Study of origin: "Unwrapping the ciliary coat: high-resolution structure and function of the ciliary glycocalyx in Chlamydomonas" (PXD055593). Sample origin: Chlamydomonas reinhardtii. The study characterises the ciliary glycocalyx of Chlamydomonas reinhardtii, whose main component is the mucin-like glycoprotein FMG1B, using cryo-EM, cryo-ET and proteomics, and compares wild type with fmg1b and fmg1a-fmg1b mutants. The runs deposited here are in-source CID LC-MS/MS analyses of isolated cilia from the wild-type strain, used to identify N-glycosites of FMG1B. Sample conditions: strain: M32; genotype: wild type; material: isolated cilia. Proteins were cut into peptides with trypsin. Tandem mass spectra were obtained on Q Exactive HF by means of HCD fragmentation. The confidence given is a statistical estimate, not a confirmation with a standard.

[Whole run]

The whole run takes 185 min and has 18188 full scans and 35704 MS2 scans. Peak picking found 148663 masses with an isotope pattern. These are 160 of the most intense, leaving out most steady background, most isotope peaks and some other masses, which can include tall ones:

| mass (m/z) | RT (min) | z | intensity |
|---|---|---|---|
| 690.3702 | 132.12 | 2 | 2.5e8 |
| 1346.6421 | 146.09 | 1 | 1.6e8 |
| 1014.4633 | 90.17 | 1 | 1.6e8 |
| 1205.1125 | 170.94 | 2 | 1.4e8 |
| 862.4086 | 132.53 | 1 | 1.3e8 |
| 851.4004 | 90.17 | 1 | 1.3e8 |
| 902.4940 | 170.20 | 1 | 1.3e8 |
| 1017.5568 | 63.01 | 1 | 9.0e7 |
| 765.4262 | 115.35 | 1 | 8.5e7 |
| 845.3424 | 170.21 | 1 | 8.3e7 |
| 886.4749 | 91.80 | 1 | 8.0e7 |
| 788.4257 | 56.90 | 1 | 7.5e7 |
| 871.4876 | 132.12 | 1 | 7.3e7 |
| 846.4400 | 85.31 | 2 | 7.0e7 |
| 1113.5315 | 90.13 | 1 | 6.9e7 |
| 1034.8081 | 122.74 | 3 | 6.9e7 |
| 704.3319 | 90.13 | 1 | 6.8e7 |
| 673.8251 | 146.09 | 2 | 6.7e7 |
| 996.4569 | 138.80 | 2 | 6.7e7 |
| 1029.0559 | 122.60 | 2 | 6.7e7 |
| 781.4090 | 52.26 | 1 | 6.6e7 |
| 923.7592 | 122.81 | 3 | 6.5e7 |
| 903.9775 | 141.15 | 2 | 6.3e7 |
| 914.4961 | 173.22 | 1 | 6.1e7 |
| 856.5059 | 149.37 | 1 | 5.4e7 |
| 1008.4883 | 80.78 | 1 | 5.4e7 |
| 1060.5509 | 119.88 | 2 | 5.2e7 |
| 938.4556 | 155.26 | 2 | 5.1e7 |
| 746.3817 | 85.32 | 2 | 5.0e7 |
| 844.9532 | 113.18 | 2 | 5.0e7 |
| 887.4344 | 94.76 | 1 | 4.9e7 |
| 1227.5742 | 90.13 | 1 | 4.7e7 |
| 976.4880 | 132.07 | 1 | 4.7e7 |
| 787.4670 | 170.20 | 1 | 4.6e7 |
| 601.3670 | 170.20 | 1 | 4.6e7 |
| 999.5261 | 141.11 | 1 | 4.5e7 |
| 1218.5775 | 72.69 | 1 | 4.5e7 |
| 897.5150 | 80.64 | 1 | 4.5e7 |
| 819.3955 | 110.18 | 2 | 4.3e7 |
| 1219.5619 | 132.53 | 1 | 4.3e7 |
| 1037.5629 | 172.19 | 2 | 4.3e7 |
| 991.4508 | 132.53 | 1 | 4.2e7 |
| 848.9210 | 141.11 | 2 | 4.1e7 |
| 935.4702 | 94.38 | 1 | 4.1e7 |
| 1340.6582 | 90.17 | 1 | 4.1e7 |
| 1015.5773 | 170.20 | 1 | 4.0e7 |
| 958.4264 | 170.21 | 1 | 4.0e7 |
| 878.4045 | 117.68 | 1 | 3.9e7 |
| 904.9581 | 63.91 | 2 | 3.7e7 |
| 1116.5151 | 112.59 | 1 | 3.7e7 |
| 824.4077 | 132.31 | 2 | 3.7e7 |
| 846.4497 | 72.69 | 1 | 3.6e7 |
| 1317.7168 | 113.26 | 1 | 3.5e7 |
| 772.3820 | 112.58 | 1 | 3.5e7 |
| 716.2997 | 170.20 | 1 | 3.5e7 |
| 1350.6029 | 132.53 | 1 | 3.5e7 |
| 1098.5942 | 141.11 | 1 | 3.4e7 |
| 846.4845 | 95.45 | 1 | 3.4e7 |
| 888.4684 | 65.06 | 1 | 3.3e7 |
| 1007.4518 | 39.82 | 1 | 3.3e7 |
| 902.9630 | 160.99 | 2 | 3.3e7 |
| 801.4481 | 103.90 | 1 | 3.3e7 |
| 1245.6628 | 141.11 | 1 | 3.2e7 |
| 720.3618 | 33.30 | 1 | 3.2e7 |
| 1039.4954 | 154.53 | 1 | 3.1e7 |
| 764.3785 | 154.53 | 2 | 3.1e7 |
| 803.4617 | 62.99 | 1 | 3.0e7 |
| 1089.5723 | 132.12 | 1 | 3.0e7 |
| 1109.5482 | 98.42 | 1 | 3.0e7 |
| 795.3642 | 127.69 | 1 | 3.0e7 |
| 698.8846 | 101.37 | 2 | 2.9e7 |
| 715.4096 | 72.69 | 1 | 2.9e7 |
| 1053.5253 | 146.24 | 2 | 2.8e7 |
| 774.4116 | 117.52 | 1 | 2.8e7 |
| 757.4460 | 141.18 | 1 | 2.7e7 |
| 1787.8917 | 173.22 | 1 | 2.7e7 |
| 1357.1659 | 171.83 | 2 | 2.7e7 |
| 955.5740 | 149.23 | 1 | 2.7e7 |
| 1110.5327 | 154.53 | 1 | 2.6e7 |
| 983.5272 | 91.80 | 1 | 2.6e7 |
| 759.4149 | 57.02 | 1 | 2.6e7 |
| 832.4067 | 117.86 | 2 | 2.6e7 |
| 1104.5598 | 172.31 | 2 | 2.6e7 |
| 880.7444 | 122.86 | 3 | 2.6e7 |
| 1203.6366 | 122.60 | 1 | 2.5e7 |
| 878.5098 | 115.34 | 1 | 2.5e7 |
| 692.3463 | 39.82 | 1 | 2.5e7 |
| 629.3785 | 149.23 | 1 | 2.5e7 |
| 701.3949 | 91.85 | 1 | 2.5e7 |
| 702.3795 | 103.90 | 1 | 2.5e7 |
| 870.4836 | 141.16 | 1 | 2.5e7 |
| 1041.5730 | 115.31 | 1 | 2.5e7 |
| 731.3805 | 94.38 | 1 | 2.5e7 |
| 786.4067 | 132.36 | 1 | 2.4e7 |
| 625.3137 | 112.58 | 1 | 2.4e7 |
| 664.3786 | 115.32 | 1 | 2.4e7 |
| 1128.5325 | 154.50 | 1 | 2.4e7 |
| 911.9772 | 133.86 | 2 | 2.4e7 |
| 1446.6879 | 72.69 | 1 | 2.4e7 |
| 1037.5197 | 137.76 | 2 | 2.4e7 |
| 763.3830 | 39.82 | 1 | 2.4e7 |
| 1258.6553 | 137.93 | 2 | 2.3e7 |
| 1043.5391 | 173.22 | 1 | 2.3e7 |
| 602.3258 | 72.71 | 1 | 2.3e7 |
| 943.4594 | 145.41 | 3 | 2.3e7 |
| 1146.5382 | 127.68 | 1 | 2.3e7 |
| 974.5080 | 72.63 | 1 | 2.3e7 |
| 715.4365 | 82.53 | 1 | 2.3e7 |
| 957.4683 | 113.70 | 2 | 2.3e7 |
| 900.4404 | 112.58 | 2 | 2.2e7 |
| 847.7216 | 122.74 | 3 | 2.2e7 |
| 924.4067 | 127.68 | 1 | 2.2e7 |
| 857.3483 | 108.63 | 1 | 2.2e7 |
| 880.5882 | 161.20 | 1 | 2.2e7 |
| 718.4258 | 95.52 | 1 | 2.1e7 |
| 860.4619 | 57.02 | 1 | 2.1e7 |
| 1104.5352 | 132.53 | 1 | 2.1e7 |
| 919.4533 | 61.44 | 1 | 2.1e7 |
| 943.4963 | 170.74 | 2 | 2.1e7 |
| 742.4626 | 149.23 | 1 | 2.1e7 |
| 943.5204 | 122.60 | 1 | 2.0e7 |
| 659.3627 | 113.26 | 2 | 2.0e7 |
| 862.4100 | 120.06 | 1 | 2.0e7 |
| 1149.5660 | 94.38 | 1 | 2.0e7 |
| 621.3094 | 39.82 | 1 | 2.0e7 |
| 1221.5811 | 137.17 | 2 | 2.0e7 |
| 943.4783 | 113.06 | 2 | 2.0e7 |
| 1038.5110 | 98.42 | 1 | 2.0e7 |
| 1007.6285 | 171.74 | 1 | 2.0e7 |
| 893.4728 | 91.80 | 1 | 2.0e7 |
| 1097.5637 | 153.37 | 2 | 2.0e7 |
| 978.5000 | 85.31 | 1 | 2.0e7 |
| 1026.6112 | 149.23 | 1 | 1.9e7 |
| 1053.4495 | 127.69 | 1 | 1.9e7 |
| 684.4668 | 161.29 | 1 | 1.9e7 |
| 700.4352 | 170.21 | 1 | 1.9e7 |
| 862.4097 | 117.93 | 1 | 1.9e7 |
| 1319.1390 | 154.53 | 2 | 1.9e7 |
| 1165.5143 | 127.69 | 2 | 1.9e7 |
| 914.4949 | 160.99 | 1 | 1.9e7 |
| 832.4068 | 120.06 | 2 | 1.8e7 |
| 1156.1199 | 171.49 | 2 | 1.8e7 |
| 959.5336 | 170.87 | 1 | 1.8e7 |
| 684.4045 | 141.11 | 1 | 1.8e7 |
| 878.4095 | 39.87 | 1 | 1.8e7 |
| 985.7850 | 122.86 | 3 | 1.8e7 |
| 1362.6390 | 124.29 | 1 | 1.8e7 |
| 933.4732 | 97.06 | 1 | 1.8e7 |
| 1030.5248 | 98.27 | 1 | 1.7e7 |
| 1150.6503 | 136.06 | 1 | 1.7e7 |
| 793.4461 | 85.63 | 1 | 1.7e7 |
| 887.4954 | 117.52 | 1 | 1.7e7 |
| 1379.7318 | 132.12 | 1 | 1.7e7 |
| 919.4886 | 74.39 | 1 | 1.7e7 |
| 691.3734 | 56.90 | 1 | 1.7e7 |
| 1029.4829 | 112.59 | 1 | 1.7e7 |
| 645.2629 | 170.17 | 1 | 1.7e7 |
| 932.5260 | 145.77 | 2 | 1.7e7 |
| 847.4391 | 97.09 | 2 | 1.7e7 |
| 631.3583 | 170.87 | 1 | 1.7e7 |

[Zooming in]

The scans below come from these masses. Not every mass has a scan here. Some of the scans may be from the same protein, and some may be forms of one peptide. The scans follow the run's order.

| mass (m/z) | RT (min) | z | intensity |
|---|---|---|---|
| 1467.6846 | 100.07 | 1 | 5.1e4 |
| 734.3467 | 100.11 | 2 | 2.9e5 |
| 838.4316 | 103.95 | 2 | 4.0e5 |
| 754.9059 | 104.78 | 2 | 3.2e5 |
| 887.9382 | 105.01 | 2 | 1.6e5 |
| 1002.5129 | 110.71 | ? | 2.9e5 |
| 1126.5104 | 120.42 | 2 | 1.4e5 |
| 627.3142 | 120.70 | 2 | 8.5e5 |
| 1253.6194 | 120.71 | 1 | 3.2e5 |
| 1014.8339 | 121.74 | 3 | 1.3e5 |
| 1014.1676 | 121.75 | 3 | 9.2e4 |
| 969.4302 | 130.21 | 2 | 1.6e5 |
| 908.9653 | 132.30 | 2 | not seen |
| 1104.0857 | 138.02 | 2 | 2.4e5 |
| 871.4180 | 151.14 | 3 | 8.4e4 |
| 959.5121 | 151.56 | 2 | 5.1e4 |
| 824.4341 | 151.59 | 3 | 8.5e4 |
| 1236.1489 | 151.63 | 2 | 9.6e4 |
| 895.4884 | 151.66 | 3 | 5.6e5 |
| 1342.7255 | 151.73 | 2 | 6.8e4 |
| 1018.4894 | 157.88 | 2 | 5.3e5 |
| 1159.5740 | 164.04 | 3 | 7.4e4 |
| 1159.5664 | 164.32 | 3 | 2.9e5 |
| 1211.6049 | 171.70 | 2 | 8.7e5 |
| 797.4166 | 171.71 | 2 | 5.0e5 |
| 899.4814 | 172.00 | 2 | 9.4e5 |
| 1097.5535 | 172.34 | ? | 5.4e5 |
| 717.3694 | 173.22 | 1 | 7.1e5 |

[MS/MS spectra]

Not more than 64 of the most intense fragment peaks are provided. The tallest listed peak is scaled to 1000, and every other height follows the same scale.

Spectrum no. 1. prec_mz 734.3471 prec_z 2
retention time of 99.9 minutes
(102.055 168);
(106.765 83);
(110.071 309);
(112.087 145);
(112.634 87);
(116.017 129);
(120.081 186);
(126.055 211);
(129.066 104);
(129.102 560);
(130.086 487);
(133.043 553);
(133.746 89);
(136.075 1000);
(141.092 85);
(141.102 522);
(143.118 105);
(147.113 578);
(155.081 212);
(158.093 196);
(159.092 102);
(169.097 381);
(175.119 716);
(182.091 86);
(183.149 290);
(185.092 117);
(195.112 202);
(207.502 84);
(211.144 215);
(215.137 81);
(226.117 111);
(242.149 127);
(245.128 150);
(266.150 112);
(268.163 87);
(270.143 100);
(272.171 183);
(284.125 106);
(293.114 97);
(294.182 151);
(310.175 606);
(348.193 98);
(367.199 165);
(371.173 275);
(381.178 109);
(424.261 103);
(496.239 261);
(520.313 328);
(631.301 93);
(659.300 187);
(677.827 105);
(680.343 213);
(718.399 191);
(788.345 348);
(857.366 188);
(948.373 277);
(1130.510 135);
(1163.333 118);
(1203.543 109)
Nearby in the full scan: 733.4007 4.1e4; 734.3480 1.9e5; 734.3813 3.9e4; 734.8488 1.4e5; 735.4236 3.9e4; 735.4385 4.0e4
First choice: PPATEYEC[+57.0215]PLYK - very high
What each peak is: 136.075 = Imm-Y, 310.175 = y2, 147.113 = y1, 129.102 = y1-H2O, 133.043 = Imm-C(cam), 130.086 = y1-NH3, 788.345 = b7, 520.313 = y4, 948.373 = b8, 371.173 = internal C[+57.0215]PL, 496.239 = b5, 680.343 = y5, 195.112 = b2, 659.300 = b6, 102.055 = Imm-E, 367.199 = b4, 266.150 = b3, 270.143 = internal PAT

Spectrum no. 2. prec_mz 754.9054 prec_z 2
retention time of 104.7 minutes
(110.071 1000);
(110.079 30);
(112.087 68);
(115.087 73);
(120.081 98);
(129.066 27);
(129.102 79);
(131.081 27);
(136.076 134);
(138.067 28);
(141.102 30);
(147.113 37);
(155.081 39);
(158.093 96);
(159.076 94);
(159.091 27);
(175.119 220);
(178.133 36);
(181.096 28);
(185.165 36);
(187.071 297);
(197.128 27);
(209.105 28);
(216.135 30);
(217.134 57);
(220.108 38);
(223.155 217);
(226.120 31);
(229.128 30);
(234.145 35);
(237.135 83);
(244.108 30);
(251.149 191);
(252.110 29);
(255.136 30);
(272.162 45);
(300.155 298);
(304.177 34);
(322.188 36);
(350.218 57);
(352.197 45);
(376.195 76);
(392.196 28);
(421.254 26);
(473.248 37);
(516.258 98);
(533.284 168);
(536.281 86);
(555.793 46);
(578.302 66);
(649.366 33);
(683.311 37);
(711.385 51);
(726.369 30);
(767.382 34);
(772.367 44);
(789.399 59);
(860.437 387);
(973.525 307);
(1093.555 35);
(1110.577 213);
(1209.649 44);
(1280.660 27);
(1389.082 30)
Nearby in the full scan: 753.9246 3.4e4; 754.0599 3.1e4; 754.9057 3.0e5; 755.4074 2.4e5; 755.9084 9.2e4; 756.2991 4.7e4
First choice: DALVHLAQQPFGGR - very high
What each peak is: 110.071 = Imm-H, 860.437 = y8, 973.525 = y9, 300.155 = b3, 187.071 = b2, 175.119 = y1, 223.155 = internal HL-CO, 1110.577 = y10, 251.149 = internal HL, 533.284 = y5, 516.258 = y5-NH3, 120.081 = Imm-F, 158.093 = y1-NH3, 159.076 = a2, 536.281 = b5, 237.135 = internal VH, 112.087 = Imm-R-NH3, 789.399 = y7, 350.218 = internal LVH, 555.793 = y10 2+, 272.162 = a3, 772.367 = y7-NH3, 1209.649 = y11, 322.188 = internal HLA, 1093.555 = y10-NH3, 649.366 = b6, 226.120 = internal QP, 421.254 = internal ALVH

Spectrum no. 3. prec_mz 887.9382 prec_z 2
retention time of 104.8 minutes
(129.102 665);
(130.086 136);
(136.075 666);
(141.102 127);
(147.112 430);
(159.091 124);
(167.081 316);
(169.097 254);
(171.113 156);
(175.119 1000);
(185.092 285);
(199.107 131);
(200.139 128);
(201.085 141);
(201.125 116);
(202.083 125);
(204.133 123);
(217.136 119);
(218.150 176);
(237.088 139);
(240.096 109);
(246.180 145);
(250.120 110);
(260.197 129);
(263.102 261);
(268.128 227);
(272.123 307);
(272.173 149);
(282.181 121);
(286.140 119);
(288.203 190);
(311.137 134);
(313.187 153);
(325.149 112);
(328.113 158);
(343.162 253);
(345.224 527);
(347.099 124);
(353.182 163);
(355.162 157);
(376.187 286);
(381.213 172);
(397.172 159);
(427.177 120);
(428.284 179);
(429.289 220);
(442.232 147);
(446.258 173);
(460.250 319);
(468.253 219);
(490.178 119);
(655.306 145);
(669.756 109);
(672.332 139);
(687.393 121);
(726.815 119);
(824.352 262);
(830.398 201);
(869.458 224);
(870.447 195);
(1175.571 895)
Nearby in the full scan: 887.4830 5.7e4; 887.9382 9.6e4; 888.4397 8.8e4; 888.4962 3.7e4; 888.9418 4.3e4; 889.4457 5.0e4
First choice: PSTSNLPTFSAPDDVAR - very high
What each peak is: 175.119 = y1, 1175.571 = y11, 345.224 = y3, 460.250 = y4, 167.081 = b2-H2O, 185.092 = b2, 268.128 = b3-H2O, 830.398 = y8, 328.113 = internal PDD, 355.162 = b4-H2O, 655.306 = y6-NH3, 672.332 = y6, 286.140 = b3

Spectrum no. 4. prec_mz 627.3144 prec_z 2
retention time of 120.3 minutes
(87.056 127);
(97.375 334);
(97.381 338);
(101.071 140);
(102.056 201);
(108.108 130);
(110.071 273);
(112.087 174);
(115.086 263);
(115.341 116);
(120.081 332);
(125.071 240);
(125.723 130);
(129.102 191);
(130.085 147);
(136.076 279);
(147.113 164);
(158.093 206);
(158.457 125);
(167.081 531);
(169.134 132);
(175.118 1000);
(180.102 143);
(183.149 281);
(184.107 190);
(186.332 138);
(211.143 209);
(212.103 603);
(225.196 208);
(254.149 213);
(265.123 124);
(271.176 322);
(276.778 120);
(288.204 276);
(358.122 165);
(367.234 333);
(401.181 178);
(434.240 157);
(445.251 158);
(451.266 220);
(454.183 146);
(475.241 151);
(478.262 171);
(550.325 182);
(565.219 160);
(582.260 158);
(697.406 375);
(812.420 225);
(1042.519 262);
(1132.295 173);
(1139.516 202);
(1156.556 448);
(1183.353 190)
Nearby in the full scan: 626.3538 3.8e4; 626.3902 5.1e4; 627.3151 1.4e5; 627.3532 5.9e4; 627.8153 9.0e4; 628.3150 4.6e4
First choice: PNTEDFVYLR - very high
What each peak is: 175.118 = y1, 212.103 = b2, 1156.556 = y9, 697.406 = y5, 120.081 = Imm-F, 271.176 = y2-NH3, 136.076 = Imm-Y, 288.204 = y2, 1042.519 = y8, 812.420 = y6, 451.266 = y3, 158.093 = y1-NH3, 1139.516 = y9-NH3, 102.056 = Imm-E, 184.107 = a2, 550.325 = y4, 112.087 = Imm-R-NH3, 434.240 = y3-NH3, 87.056 = Imm-N

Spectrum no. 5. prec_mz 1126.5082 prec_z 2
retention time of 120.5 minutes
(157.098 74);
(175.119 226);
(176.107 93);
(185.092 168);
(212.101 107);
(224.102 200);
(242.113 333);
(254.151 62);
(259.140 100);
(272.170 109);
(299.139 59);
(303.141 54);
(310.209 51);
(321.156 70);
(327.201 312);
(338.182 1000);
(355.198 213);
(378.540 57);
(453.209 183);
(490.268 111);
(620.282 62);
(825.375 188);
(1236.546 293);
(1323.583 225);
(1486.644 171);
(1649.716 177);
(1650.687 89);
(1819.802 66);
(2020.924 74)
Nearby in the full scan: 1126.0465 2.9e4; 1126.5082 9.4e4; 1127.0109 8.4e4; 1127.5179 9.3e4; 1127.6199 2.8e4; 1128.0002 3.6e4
First choice: FTPSGLYYSPNAEGSLDDYR - high
What each peak is: 338.182 = y2, 242.113 = internal PSG, 1236.546 = y11, 175.119 = y1, 1323.583 = y12, 355.198 = internal PSGL, 224.102 = internal PSG-H2O, 825.375 = y7, 453.209 = y3, 1649.716 = y14, 1486.644 = y13, 185.092 = internal PS, 212.101 = internal PN, 157.098 = internal PS-CO, 321.156 = y2-NH3, 1819.802 = y16

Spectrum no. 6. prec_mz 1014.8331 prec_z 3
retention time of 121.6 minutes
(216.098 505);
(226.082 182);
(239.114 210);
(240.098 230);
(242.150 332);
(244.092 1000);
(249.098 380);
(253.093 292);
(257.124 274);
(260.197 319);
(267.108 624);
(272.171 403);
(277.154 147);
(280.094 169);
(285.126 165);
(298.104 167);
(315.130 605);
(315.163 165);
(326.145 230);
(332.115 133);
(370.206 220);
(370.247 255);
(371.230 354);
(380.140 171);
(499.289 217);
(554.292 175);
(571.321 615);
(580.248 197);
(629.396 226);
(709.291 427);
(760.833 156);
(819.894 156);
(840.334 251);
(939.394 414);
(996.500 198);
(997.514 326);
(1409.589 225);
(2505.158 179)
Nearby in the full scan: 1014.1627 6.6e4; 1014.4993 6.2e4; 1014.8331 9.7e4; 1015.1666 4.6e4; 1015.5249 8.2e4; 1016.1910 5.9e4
First choice: NEAQHEMVLSDESEHDKVVAYLQQLK isolated at M+2 - high
What each peak is: 244.092 = b2, 267.108 = internal HE, 315.130 = b3, 216.098 = a2, 709.291 = b6, 939.394 = b8, 249.098 = internal HE-H2O, 371.230 = y3-NH3, 242.150 = internal LQ, 260.197 = y2, 253.093 = internal HD, 257.124 = internal QQ, 370.247 = y3-H2O, 840.334 = b7, 629.396 = y5, 370.206 = internal LQQ, 499.289 = y4-NH3, 239.114 = internal HE-CO, 580.248 = b5, 226.082 = b2-H2O, 298.104 = b3-NH3, 277.154 = internal YL

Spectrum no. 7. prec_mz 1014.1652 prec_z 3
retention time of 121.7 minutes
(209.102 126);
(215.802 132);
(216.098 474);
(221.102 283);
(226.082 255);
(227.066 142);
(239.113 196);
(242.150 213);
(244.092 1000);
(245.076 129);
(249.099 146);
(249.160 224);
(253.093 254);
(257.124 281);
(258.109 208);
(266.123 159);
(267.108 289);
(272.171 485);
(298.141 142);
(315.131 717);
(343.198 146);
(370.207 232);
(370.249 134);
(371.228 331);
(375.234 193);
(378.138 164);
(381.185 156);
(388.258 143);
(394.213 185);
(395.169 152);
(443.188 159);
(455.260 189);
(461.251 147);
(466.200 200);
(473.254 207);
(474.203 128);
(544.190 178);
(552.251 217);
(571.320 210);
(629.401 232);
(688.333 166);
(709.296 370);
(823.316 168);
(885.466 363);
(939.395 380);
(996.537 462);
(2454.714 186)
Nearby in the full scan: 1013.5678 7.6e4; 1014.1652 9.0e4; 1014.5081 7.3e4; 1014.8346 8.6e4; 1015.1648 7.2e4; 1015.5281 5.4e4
First choice: NEAQHEMVLSDESEHDKVVAYLQQLK - high
What each peak is: 244.092 = b2, 315.131 = b3, 216.098 = a2, 939.395 = b8, 709.296 = b6, 885.466 = y15-NH3 2+, 371.228 = y3-NH3, 267.108 = internal HE, 257.124 = internal QQ, 226.082 = b2-H2O, 253.093 = internal HD, 629.401 = y5, 370.207 = internal LQQ, 242.150 = internal LQ, 239.113 = internal HE-CO, 823.316 = b7-NH3, 443.188 = b4, 395.169 = internal QHE, 249.099 = internal HE-H2O, 343.198 = internal DKV, 388.258 = y3, 227.066 = b2-NH3, 370.249 = y3-H2O, 245.076 = internal DE

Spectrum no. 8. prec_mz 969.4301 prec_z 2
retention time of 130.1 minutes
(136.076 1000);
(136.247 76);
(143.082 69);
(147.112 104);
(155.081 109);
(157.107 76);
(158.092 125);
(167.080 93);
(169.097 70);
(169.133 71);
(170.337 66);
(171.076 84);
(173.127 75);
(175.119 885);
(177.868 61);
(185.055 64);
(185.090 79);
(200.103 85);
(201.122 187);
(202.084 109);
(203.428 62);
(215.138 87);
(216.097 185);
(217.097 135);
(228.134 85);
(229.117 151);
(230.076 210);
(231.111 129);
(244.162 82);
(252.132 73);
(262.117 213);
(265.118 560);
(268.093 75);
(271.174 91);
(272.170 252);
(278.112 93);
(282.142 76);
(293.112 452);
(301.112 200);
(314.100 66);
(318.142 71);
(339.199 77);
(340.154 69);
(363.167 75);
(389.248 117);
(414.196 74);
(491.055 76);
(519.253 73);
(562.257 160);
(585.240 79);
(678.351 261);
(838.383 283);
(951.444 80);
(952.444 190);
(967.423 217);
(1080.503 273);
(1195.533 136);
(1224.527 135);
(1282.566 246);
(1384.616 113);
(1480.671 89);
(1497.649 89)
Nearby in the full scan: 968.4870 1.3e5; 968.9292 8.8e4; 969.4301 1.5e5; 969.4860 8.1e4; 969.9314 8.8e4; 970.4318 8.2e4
First choice: YEFNTSDLEC[+57.0215]SAMTLR isolated at M+1 - very high
What each peak is: 136.076 = Imm-Y, 175.119 = y1, 265.118 = a2, 293.112 = b2, 838.383 = y7, 1080.503 = y9, 678.351 = y6, 1282.566 = y11, 967.423 = y8, 262.117 = internal FN, 201.122 = internal DL-CO, 216.097 = internal NT, 229.117 = internal DL, 1195.533 = y10, 158.092 = y1-NH3, 389.248 = y3, 271.174 = y2-NH3, 1497.649 = y13, 215.138 = internal TL, 157.107 = y1-H2O

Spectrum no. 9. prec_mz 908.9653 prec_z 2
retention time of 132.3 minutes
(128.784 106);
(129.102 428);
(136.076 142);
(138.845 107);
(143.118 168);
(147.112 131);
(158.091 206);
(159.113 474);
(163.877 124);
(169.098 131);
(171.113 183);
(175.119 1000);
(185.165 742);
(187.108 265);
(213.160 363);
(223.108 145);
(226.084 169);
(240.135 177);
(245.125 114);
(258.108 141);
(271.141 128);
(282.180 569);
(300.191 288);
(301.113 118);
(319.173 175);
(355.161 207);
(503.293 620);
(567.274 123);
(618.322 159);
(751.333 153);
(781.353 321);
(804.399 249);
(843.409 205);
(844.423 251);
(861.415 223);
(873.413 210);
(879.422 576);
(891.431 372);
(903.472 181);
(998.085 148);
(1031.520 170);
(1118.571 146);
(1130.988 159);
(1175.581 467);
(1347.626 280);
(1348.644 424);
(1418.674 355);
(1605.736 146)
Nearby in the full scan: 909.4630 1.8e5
First choice: VISVAGDGSGAVWDLASGR - very high
What each peak is: 175.119 = y1, 185.165 = a2, 503.293 = y5, 282.180 = b3-H2O, 159.113 = internal SV-CO, 1175.581 = y12, 213.160 = b2, 1418.674 = y15, 300.191 = b3, 1347.626 = y14, 187.108 = internal SV, 804.399 = y7, 158.091 = y1-NH3, 171.113 = internal VA, 903.472 = y8, 319.173 = y3, 1031.520 = y10, 143.118 = internal VA-CO, 618.322 = y6, 1118.571 = y11, 169.098 = internal SV-H2O, 301.113 = internal AGDG

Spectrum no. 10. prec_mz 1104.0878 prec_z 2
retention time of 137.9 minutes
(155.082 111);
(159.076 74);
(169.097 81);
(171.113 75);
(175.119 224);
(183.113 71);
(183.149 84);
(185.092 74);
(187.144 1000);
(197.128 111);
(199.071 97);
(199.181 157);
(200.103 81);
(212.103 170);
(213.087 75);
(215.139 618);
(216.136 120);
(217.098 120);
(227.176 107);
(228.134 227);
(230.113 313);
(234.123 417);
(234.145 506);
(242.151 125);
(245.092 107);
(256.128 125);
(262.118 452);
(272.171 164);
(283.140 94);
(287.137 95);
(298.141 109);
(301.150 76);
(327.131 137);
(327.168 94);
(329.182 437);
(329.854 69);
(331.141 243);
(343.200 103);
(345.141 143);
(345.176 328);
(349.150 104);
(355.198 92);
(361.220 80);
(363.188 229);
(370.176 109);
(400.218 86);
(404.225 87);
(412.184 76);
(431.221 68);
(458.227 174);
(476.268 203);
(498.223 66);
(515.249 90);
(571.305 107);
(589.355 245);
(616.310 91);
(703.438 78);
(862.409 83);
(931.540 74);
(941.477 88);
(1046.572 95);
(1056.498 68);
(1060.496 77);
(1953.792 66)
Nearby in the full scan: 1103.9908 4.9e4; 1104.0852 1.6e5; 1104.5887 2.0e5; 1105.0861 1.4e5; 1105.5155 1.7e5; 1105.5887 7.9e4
First choice: TINFSAQTQAVDTQLLIESK - high
What each peak is: 187.144 = a2, 215.139 = b2, 234.145 = y2, 329.182 = b3, 345.176 = y3-H2O, 589.355 = y5, 331.141 = internal NFS-H2O, 363.188 = y3, 476.268 = y4, 458.227 = internal DTQL, 345.141 = internal DTQ, 327.131 = internal DTQ-H2O, 216.136 = y2-H2O, 197.128 = b2-H2O, 349.150 = internal NFS, 343.200 = internal TQL, 1046.572 = y9, 287.137 = internal SAQ, 283.140 = internal AQT-H2O, 616.310 = b6-H2O, 400.218 = internal TQAV, 301.150 = internal AQT, 931.540 = y8

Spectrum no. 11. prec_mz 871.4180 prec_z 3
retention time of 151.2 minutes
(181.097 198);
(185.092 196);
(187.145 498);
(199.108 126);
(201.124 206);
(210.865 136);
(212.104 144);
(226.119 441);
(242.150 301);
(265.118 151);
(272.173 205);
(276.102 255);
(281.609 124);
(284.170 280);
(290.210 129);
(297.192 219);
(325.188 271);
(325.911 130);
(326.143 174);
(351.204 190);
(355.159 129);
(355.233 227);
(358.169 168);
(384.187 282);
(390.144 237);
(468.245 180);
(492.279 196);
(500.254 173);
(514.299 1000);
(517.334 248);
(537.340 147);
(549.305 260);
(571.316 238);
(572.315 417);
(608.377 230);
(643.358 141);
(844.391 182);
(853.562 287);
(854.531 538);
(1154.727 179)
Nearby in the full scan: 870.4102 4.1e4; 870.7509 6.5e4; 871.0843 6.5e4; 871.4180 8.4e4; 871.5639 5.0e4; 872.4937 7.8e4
First choice: M[+15.9949]QNLAPGAVYTLDEFVSEQSEHK isolated at M+3 - low
What each peak is: 284.170 = y2, 276.102 = b2, 390.144 = b3, 844.391 = y7, 500.254 = y4, 212.104 = b2-CH4SO

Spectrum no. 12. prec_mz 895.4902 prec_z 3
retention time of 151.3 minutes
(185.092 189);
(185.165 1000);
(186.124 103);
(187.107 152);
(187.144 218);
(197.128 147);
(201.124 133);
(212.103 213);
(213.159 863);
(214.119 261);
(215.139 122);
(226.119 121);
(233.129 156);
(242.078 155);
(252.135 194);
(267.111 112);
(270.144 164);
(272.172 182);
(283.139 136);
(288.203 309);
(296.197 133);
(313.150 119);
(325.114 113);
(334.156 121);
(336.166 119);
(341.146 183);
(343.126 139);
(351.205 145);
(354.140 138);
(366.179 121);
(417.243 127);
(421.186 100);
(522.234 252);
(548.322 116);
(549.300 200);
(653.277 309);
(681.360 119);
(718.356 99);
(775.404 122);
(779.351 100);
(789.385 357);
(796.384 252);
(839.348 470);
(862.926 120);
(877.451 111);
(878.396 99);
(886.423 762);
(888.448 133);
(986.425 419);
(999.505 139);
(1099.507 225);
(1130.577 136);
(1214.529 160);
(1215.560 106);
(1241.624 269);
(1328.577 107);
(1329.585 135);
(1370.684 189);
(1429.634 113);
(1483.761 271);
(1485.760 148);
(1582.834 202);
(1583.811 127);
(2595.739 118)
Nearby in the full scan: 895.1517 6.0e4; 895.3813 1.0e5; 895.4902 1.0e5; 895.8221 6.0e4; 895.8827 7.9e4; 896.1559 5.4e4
First choice: LVVNPATAPTHVLELELPGGEEELR isolated at M+1 - high / LVVN[+0.9840]PATAPTHVLELELPGGEEELR - very low
Deamidation and a 13C precursor both add about 1 Da.
What each peak is for the first candidate: 185.165 = a2, 213.159 = b2, 886.423 = y8, 789.385 = y7, 288.203 = y2, 1483.761 = y13, 1241.624 = y11, 212.103 = internal PGG, 1582.834 = y14, 252.135 = internal PAT-H2O, 1370.684 = y12, 341.146 = internal PGGE, 270.144 = internal PAT, 999.505 = y9, 283.139 = internal NPA, 417.243 = y3, 336.166 = internal PTH, 548.322 = internal PTHVL

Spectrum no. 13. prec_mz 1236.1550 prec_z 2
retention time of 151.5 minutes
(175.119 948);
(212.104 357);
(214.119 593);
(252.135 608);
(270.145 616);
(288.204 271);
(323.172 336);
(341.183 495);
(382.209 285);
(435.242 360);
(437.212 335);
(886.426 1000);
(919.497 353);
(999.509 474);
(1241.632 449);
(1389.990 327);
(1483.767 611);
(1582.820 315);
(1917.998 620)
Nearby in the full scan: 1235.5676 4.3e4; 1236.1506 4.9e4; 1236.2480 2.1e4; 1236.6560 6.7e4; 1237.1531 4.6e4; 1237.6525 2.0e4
First choice: VNPATAPTHVLELELPGGEEELR - high
What each peak is: 886.426 = y8, 175.119 = y1, 1917.998 = y17, 270.145 = internal PAT, 1483.767 = y13, 252.135 = internal PAT-H2O, 214.119 = b2, 341.183 = internal PATA, 999.509 = y9, 1241.632 = y11, 212.104 = internal NP, 1582.820 = y14, 382.209 = b4, 288.204 = y2

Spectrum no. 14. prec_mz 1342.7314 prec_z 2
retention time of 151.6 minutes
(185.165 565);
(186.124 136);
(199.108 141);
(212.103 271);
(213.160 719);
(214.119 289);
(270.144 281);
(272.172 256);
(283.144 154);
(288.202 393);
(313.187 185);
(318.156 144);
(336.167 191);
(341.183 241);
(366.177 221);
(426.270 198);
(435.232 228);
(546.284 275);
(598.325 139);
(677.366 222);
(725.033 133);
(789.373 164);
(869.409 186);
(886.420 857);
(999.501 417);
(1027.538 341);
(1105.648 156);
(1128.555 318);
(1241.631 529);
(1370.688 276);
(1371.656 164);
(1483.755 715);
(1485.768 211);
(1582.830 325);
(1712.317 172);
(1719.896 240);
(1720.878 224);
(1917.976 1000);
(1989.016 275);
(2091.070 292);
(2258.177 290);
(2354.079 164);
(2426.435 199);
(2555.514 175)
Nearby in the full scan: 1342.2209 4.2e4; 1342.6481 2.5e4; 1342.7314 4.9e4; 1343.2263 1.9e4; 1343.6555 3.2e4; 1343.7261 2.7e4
First choice: LVVNPATAPTHVLELELPGGEEELR isolated at M+1 - very high
What each peak is: 1917.976 = y17, 886.420 = y8, 213.160 = b2, 1483.755 = y13, 185.165 = a2, 1241.631 = y11, 999.501 = y9, 288.202 = y2, 1582.830 = y14, 1128.555 = y10, 2258.177 = y21, 214.119 = internal VN, 270.144 = internal PAT, 1370.688 = y12, 546.284 = y4, 1989.016 = y18, 212.103 = internal NP, 341.183 = internal PATA, 1719.896 = y15, 435.232 = internal PTHV, 426.270 = b4, 336.167 = internal PTH, 869.409 = y8-NH3, 313.187 = internal VVN, 789.373 = y7, 318.156 = internal PTH-H2O, 199.108 = internal PT, 186.124 = internal VN-CO

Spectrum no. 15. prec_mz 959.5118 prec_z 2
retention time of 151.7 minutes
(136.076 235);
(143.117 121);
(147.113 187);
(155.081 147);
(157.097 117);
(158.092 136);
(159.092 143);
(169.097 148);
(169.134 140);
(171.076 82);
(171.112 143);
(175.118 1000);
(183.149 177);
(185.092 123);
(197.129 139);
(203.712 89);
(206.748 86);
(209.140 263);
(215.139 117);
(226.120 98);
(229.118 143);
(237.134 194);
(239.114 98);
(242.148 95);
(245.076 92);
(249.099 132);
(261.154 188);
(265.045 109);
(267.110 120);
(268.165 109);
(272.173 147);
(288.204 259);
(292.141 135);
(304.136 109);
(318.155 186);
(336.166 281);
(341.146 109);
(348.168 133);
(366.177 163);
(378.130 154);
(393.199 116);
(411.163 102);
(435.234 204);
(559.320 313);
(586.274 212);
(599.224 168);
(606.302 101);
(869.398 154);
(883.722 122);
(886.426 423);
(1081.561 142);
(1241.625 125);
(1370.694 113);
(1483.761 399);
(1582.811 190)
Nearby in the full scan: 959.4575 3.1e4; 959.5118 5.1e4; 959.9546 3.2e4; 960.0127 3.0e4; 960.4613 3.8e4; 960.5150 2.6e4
Against scan 13, this peptide measures about 553.29 Da lighter. Shared peaks include that scan's y1, y2, y8, y11 and y13.
First choice: PTHVLELELPGGEEELR - high
What each peak is: 175.118 = y1, 886.426 = y8, 1483.761 = y13, 336.166 = b3, 288.204 = y2, 435.234 = b4, 318.155 = b3-H2O, 869.398 = y8-NH3, 171.112 = a2, 158.092 = y1-NH3, 1241.625 = y11, 341.146 = internal PGGE, 268.165 = internal LPG

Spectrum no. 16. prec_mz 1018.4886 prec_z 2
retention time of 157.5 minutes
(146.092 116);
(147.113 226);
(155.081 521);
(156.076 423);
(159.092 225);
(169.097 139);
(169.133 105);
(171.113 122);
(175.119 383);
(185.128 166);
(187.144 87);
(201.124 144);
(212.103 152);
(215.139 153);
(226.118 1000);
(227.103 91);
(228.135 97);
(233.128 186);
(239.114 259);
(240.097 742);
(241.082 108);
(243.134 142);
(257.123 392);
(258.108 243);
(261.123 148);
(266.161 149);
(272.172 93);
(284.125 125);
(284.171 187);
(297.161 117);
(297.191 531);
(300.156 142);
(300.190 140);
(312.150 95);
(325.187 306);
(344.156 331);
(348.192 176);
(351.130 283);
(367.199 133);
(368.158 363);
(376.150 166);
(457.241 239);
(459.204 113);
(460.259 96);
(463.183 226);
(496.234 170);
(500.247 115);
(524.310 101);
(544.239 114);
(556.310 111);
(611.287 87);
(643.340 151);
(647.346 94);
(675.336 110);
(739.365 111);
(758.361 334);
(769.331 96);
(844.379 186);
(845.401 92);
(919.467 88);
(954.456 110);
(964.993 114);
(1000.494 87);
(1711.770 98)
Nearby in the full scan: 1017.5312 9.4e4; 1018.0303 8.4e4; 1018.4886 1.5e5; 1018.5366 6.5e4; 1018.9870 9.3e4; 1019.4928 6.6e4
First choice: PGAVYTLDEFVSEQSEHK - high
What each peak is: 226.118 = b3, 297.191 = a4, 155.081 = b2, 325.187 = b4, 147.113 = y1, 284.171 = y2, 844.379 = y7, 266.161 = y2-H2O, 500.247 = y4, 1711.770 = y14, 228.135 = internal GAV

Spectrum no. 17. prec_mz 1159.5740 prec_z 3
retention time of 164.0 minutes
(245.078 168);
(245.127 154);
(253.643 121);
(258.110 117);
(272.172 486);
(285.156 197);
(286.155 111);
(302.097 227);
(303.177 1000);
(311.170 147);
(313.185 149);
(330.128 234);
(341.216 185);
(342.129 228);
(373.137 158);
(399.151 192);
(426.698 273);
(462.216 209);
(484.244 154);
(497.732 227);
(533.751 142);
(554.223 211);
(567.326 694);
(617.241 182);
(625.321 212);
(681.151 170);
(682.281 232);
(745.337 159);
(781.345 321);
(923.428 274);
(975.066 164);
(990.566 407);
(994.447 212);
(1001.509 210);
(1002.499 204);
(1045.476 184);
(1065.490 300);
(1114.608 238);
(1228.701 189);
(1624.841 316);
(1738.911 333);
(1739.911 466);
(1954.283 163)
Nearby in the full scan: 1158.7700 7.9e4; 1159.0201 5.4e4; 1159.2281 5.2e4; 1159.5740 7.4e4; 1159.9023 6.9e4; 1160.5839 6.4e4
First choice: HESAEQVAAAAAAGEDEVPEDGILINGLWIDGAR isolated at M+2 - high
What each peak is: 303.177 = y3, 1739.911 = y16 isotope, 1738.911 = y16, 781.345 = b7, 1624.841 = y15-NH3, 1065.490 = b11, 923.428 = b9, 426.698 = b8 2+, 1114.608 = y10, 682.281 = b6, 342.129 = internal PED, 302.097 = internal GED, 497.732 = b10 2+, 994.447 = b10, 625.321 = internal PEDGIL, 554.223 = b5, 1001.509 = y9, 462.216 = b9 2+, 285.156 = internal ING, 399.151 = internal PEDG, 341.216 = internal LIN, 245.078 = internal ED, 373.137 = internal AGED, 313.185 = internal VAAA, 258.110 = internal EQ, 286.155 = y3-NH3

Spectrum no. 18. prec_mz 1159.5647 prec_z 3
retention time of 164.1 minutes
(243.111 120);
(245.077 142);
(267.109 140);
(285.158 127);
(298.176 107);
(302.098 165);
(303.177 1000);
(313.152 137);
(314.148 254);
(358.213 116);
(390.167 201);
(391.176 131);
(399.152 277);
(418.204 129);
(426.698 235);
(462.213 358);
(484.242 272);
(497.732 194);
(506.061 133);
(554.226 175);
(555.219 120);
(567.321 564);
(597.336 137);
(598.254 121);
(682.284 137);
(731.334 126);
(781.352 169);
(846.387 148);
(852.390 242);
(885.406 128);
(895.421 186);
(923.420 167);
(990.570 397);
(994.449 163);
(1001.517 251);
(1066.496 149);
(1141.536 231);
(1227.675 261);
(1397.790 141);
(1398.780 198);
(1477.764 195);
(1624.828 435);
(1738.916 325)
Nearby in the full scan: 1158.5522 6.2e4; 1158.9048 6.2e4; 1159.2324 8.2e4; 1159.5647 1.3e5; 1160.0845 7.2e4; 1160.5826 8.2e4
First choice: HESAEQVAAAAAAGEDEVPEDGILINGLWIDGAR isolated at M+2 - high
What each peak is: 303.177 = y3, 1624.828 = y15-NH3, 462.213 = b9 2+, 1738.916 = y16, 399.152 = internal PEDG, 1227.675 = y11, 1001.517 = y9, 852.390 = b8, 426.698 = b8 2+, 497.732 = b10 2+, 895.421 = a9, 554.226 = b5, 781.352 = b7, 923.420 = b9, 302.098 = internal GED, 994.449 = b10, 245.077 = internal ED, 1397.790 = y13, 267.109 = b2, 682.284 = b6, 391.176 = b7 2+, 418.204 = y4, 285.158 = internal ING

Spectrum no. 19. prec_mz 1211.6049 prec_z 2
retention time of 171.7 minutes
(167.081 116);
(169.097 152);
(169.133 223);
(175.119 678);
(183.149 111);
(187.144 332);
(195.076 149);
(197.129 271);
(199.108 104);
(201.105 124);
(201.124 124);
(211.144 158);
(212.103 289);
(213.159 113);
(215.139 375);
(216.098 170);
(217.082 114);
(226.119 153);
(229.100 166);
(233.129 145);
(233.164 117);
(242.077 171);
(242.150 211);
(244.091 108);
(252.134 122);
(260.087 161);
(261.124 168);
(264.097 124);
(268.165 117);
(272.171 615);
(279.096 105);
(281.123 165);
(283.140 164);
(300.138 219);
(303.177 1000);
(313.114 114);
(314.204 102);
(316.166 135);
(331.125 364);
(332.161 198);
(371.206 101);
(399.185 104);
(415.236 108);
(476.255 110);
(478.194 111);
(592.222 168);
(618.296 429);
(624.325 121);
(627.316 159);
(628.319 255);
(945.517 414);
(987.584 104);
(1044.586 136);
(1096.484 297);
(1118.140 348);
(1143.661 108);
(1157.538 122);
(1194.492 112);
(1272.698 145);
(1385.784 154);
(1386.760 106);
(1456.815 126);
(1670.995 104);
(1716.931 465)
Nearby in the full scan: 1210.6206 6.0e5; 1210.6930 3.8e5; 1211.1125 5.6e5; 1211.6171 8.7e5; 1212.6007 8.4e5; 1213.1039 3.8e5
First choice: NPSEYDPYALEVVPFAVIDQR - very high
What each peak is: 303.177 = y2, 175.119 = y1, 1716.931 = y15, 945.517 = y8, 212.103 = b2, 332.161 = internal PYA, 592.222 = internal PSEYD, 281.123 = b3-H2O, 1385.784 = y12, 195.076 = b2-NH3, 1272.698 = y11, 1044.586 = y9, 316.166 = internal PFA, 1456.815 = y13, 415.236 = internal VPFA, 1143.661 = y10

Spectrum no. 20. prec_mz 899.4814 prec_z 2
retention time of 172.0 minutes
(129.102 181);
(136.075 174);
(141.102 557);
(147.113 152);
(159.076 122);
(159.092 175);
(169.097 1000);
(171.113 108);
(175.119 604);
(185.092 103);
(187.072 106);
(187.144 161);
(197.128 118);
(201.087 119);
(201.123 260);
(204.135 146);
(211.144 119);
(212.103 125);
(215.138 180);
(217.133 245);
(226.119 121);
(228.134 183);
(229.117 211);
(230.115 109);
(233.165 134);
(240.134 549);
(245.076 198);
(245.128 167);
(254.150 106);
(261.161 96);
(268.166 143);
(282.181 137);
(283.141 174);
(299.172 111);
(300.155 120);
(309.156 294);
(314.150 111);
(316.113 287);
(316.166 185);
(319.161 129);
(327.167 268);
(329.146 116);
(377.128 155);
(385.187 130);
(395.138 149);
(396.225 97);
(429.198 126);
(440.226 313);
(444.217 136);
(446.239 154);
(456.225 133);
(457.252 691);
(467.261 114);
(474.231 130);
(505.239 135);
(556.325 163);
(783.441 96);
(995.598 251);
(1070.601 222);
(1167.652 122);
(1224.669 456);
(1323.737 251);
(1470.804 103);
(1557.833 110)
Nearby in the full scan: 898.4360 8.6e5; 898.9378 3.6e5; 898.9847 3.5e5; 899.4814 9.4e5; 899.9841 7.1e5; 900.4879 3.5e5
First choice: ADLDEALPALNAAMAALK - low
What each peak is: 1070.601 = y11, 129.102 = y1-H2O, 147.113 = y1, 159.076 = a2, 300.155 = b3, 187.072 = b2

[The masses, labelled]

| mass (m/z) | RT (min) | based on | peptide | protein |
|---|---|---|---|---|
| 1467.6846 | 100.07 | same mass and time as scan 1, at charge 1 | PPATEYEC[+57.0215]PLYK | AAA+ ATPase domain-containing protein (A0A2K3CYE9) |
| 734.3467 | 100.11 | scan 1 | PPATEYEC[+57.0215]PLYK | AAA+ ATPase domain-containing protein (A0A2K3CYE9) |
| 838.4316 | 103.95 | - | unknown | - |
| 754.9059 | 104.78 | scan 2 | DALVHLAQQPFGGR | adenylate kinase (A8HYW3) |
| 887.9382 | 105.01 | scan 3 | PSTSNLPTFSAPDDVAR | adenylate kinase (A8HYW3) |
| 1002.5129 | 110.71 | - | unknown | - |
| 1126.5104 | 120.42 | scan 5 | FTPSGLYYSPNAEGSLDDYR | AAA+ ATPase domain-containing protein (A0A2K3CYE9) |
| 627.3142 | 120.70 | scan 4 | PNTEDFVYLR | AAA+ ATPase domain-containing protein (A0A2K3CYE9) |
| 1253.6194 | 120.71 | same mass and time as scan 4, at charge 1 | PNTEDFVYLR | AAA+ ATPase domain-containing protein (A0A2K3CYE9) |
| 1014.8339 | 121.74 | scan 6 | NEAQHEMVLSDESEHDKVVAYLQQLK isolated at M+2 | AAA+ ATPase domain-containing protein (A0A2K3CYE9) |
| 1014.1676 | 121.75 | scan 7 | NEAQHEMVLSDESEHDKVVAYLQQLK | AAA+ ATPase domain-containing protein (A0A2K3CYE9) |
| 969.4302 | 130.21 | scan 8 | YEFNTSDLEC[+57.0215]SAMTLR isolated at M+1 | AAA+ ATPase domain-containing protein (A0A2K3CYE9) |
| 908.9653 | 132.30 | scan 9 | VISVAGDGSGAVWDLASGR | Uncharacterized protein (A0A2K3CU23) |
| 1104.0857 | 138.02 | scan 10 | TINFSAQTQAVDTQLLIESK | AAA+ ATPase domain-containing protein (A0A2K3CYE9) |
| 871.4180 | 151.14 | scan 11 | M[+15.9949]QNLAPGAVYTLDEFVSEQSEHK isolated at M+3 (only a guess) | AAA+ ATPase domain-containing protein (A0A2K3CYE9), if the peptide is right |
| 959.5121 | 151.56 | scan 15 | PTHVLELELPGGEEELR | adenylate kinase (A8HYW3) |
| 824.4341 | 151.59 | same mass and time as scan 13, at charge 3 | VNPATAPTHVLELELPGGEEELR | adenylate kinase (A8HYW3) |
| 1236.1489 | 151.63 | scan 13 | VNPATAPTHVLELELPGGEEELR | adenylate kinase (A8HYW3) |
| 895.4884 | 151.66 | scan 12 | LVVNPATAPTHVLELELPGGEEELR isolated at M+1 | adenylate kinase (A8HYW3) |
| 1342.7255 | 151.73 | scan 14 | LVVNPATAPTHVLELELPGGEEELR isolated at M+1 | adenylate kinase (A8HYW3) |
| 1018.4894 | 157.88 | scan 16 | PGAVYTLDEFVSEQSEHK | AAA+ ATPase domain-containing protein (A0A2K3CYE9) |
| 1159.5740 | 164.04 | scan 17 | HESAEQVAAAAAAGEDEVPEDGILINGLWIDGAR isolated at M+2 | AAA+ ATPase domain-containing protein (A0A2K3CYE9) |
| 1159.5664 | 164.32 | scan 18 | HESAEQVAAAAAAGEDEVPEDGILINGLWIDGAR isolated at M+2 | AAA+ ATPase domain-containing protein (A0A2K3CYE9) |
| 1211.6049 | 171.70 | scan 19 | NPSEYDPYALEVVPFAVIDQR | AAA+ ATPase domain-containing protein (A0A2K3CYE9) |
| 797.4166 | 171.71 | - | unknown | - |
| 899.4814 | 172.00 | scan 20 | ADLDEALPALNAAMAALK (uncertain) | AAA+ ATPase domain-containing protein (A0A2K3CYE9), if the peptide is right |
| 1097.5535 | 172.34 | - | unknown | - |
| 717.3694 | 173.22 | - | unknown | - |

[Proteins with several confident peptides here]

- Scans 1, 4, 5, 6, 7, 8, 10, 16, 17, 18 and 19: 9 peptides of AAA+ ATPase domain-containing protein (CHLRE_14g627576v5, A0A2K3CYE9). These scans cover residues 164-173, 178-198, 304-321, 887-912, 2171-2190, 3754-3769, 3824-3843, 4067-4100 and 4133-4144 of its 4191 residues. Scans 11 and 20 may belong here too.
- Scans 2, 3, 12, 13, 14 and 15: 5 peptides of adenylate kinase (CHLRE_06g249900v5, A8HYW3). These scans cover residues 84-97, 222-238 and 772-796 of its 1264 residues.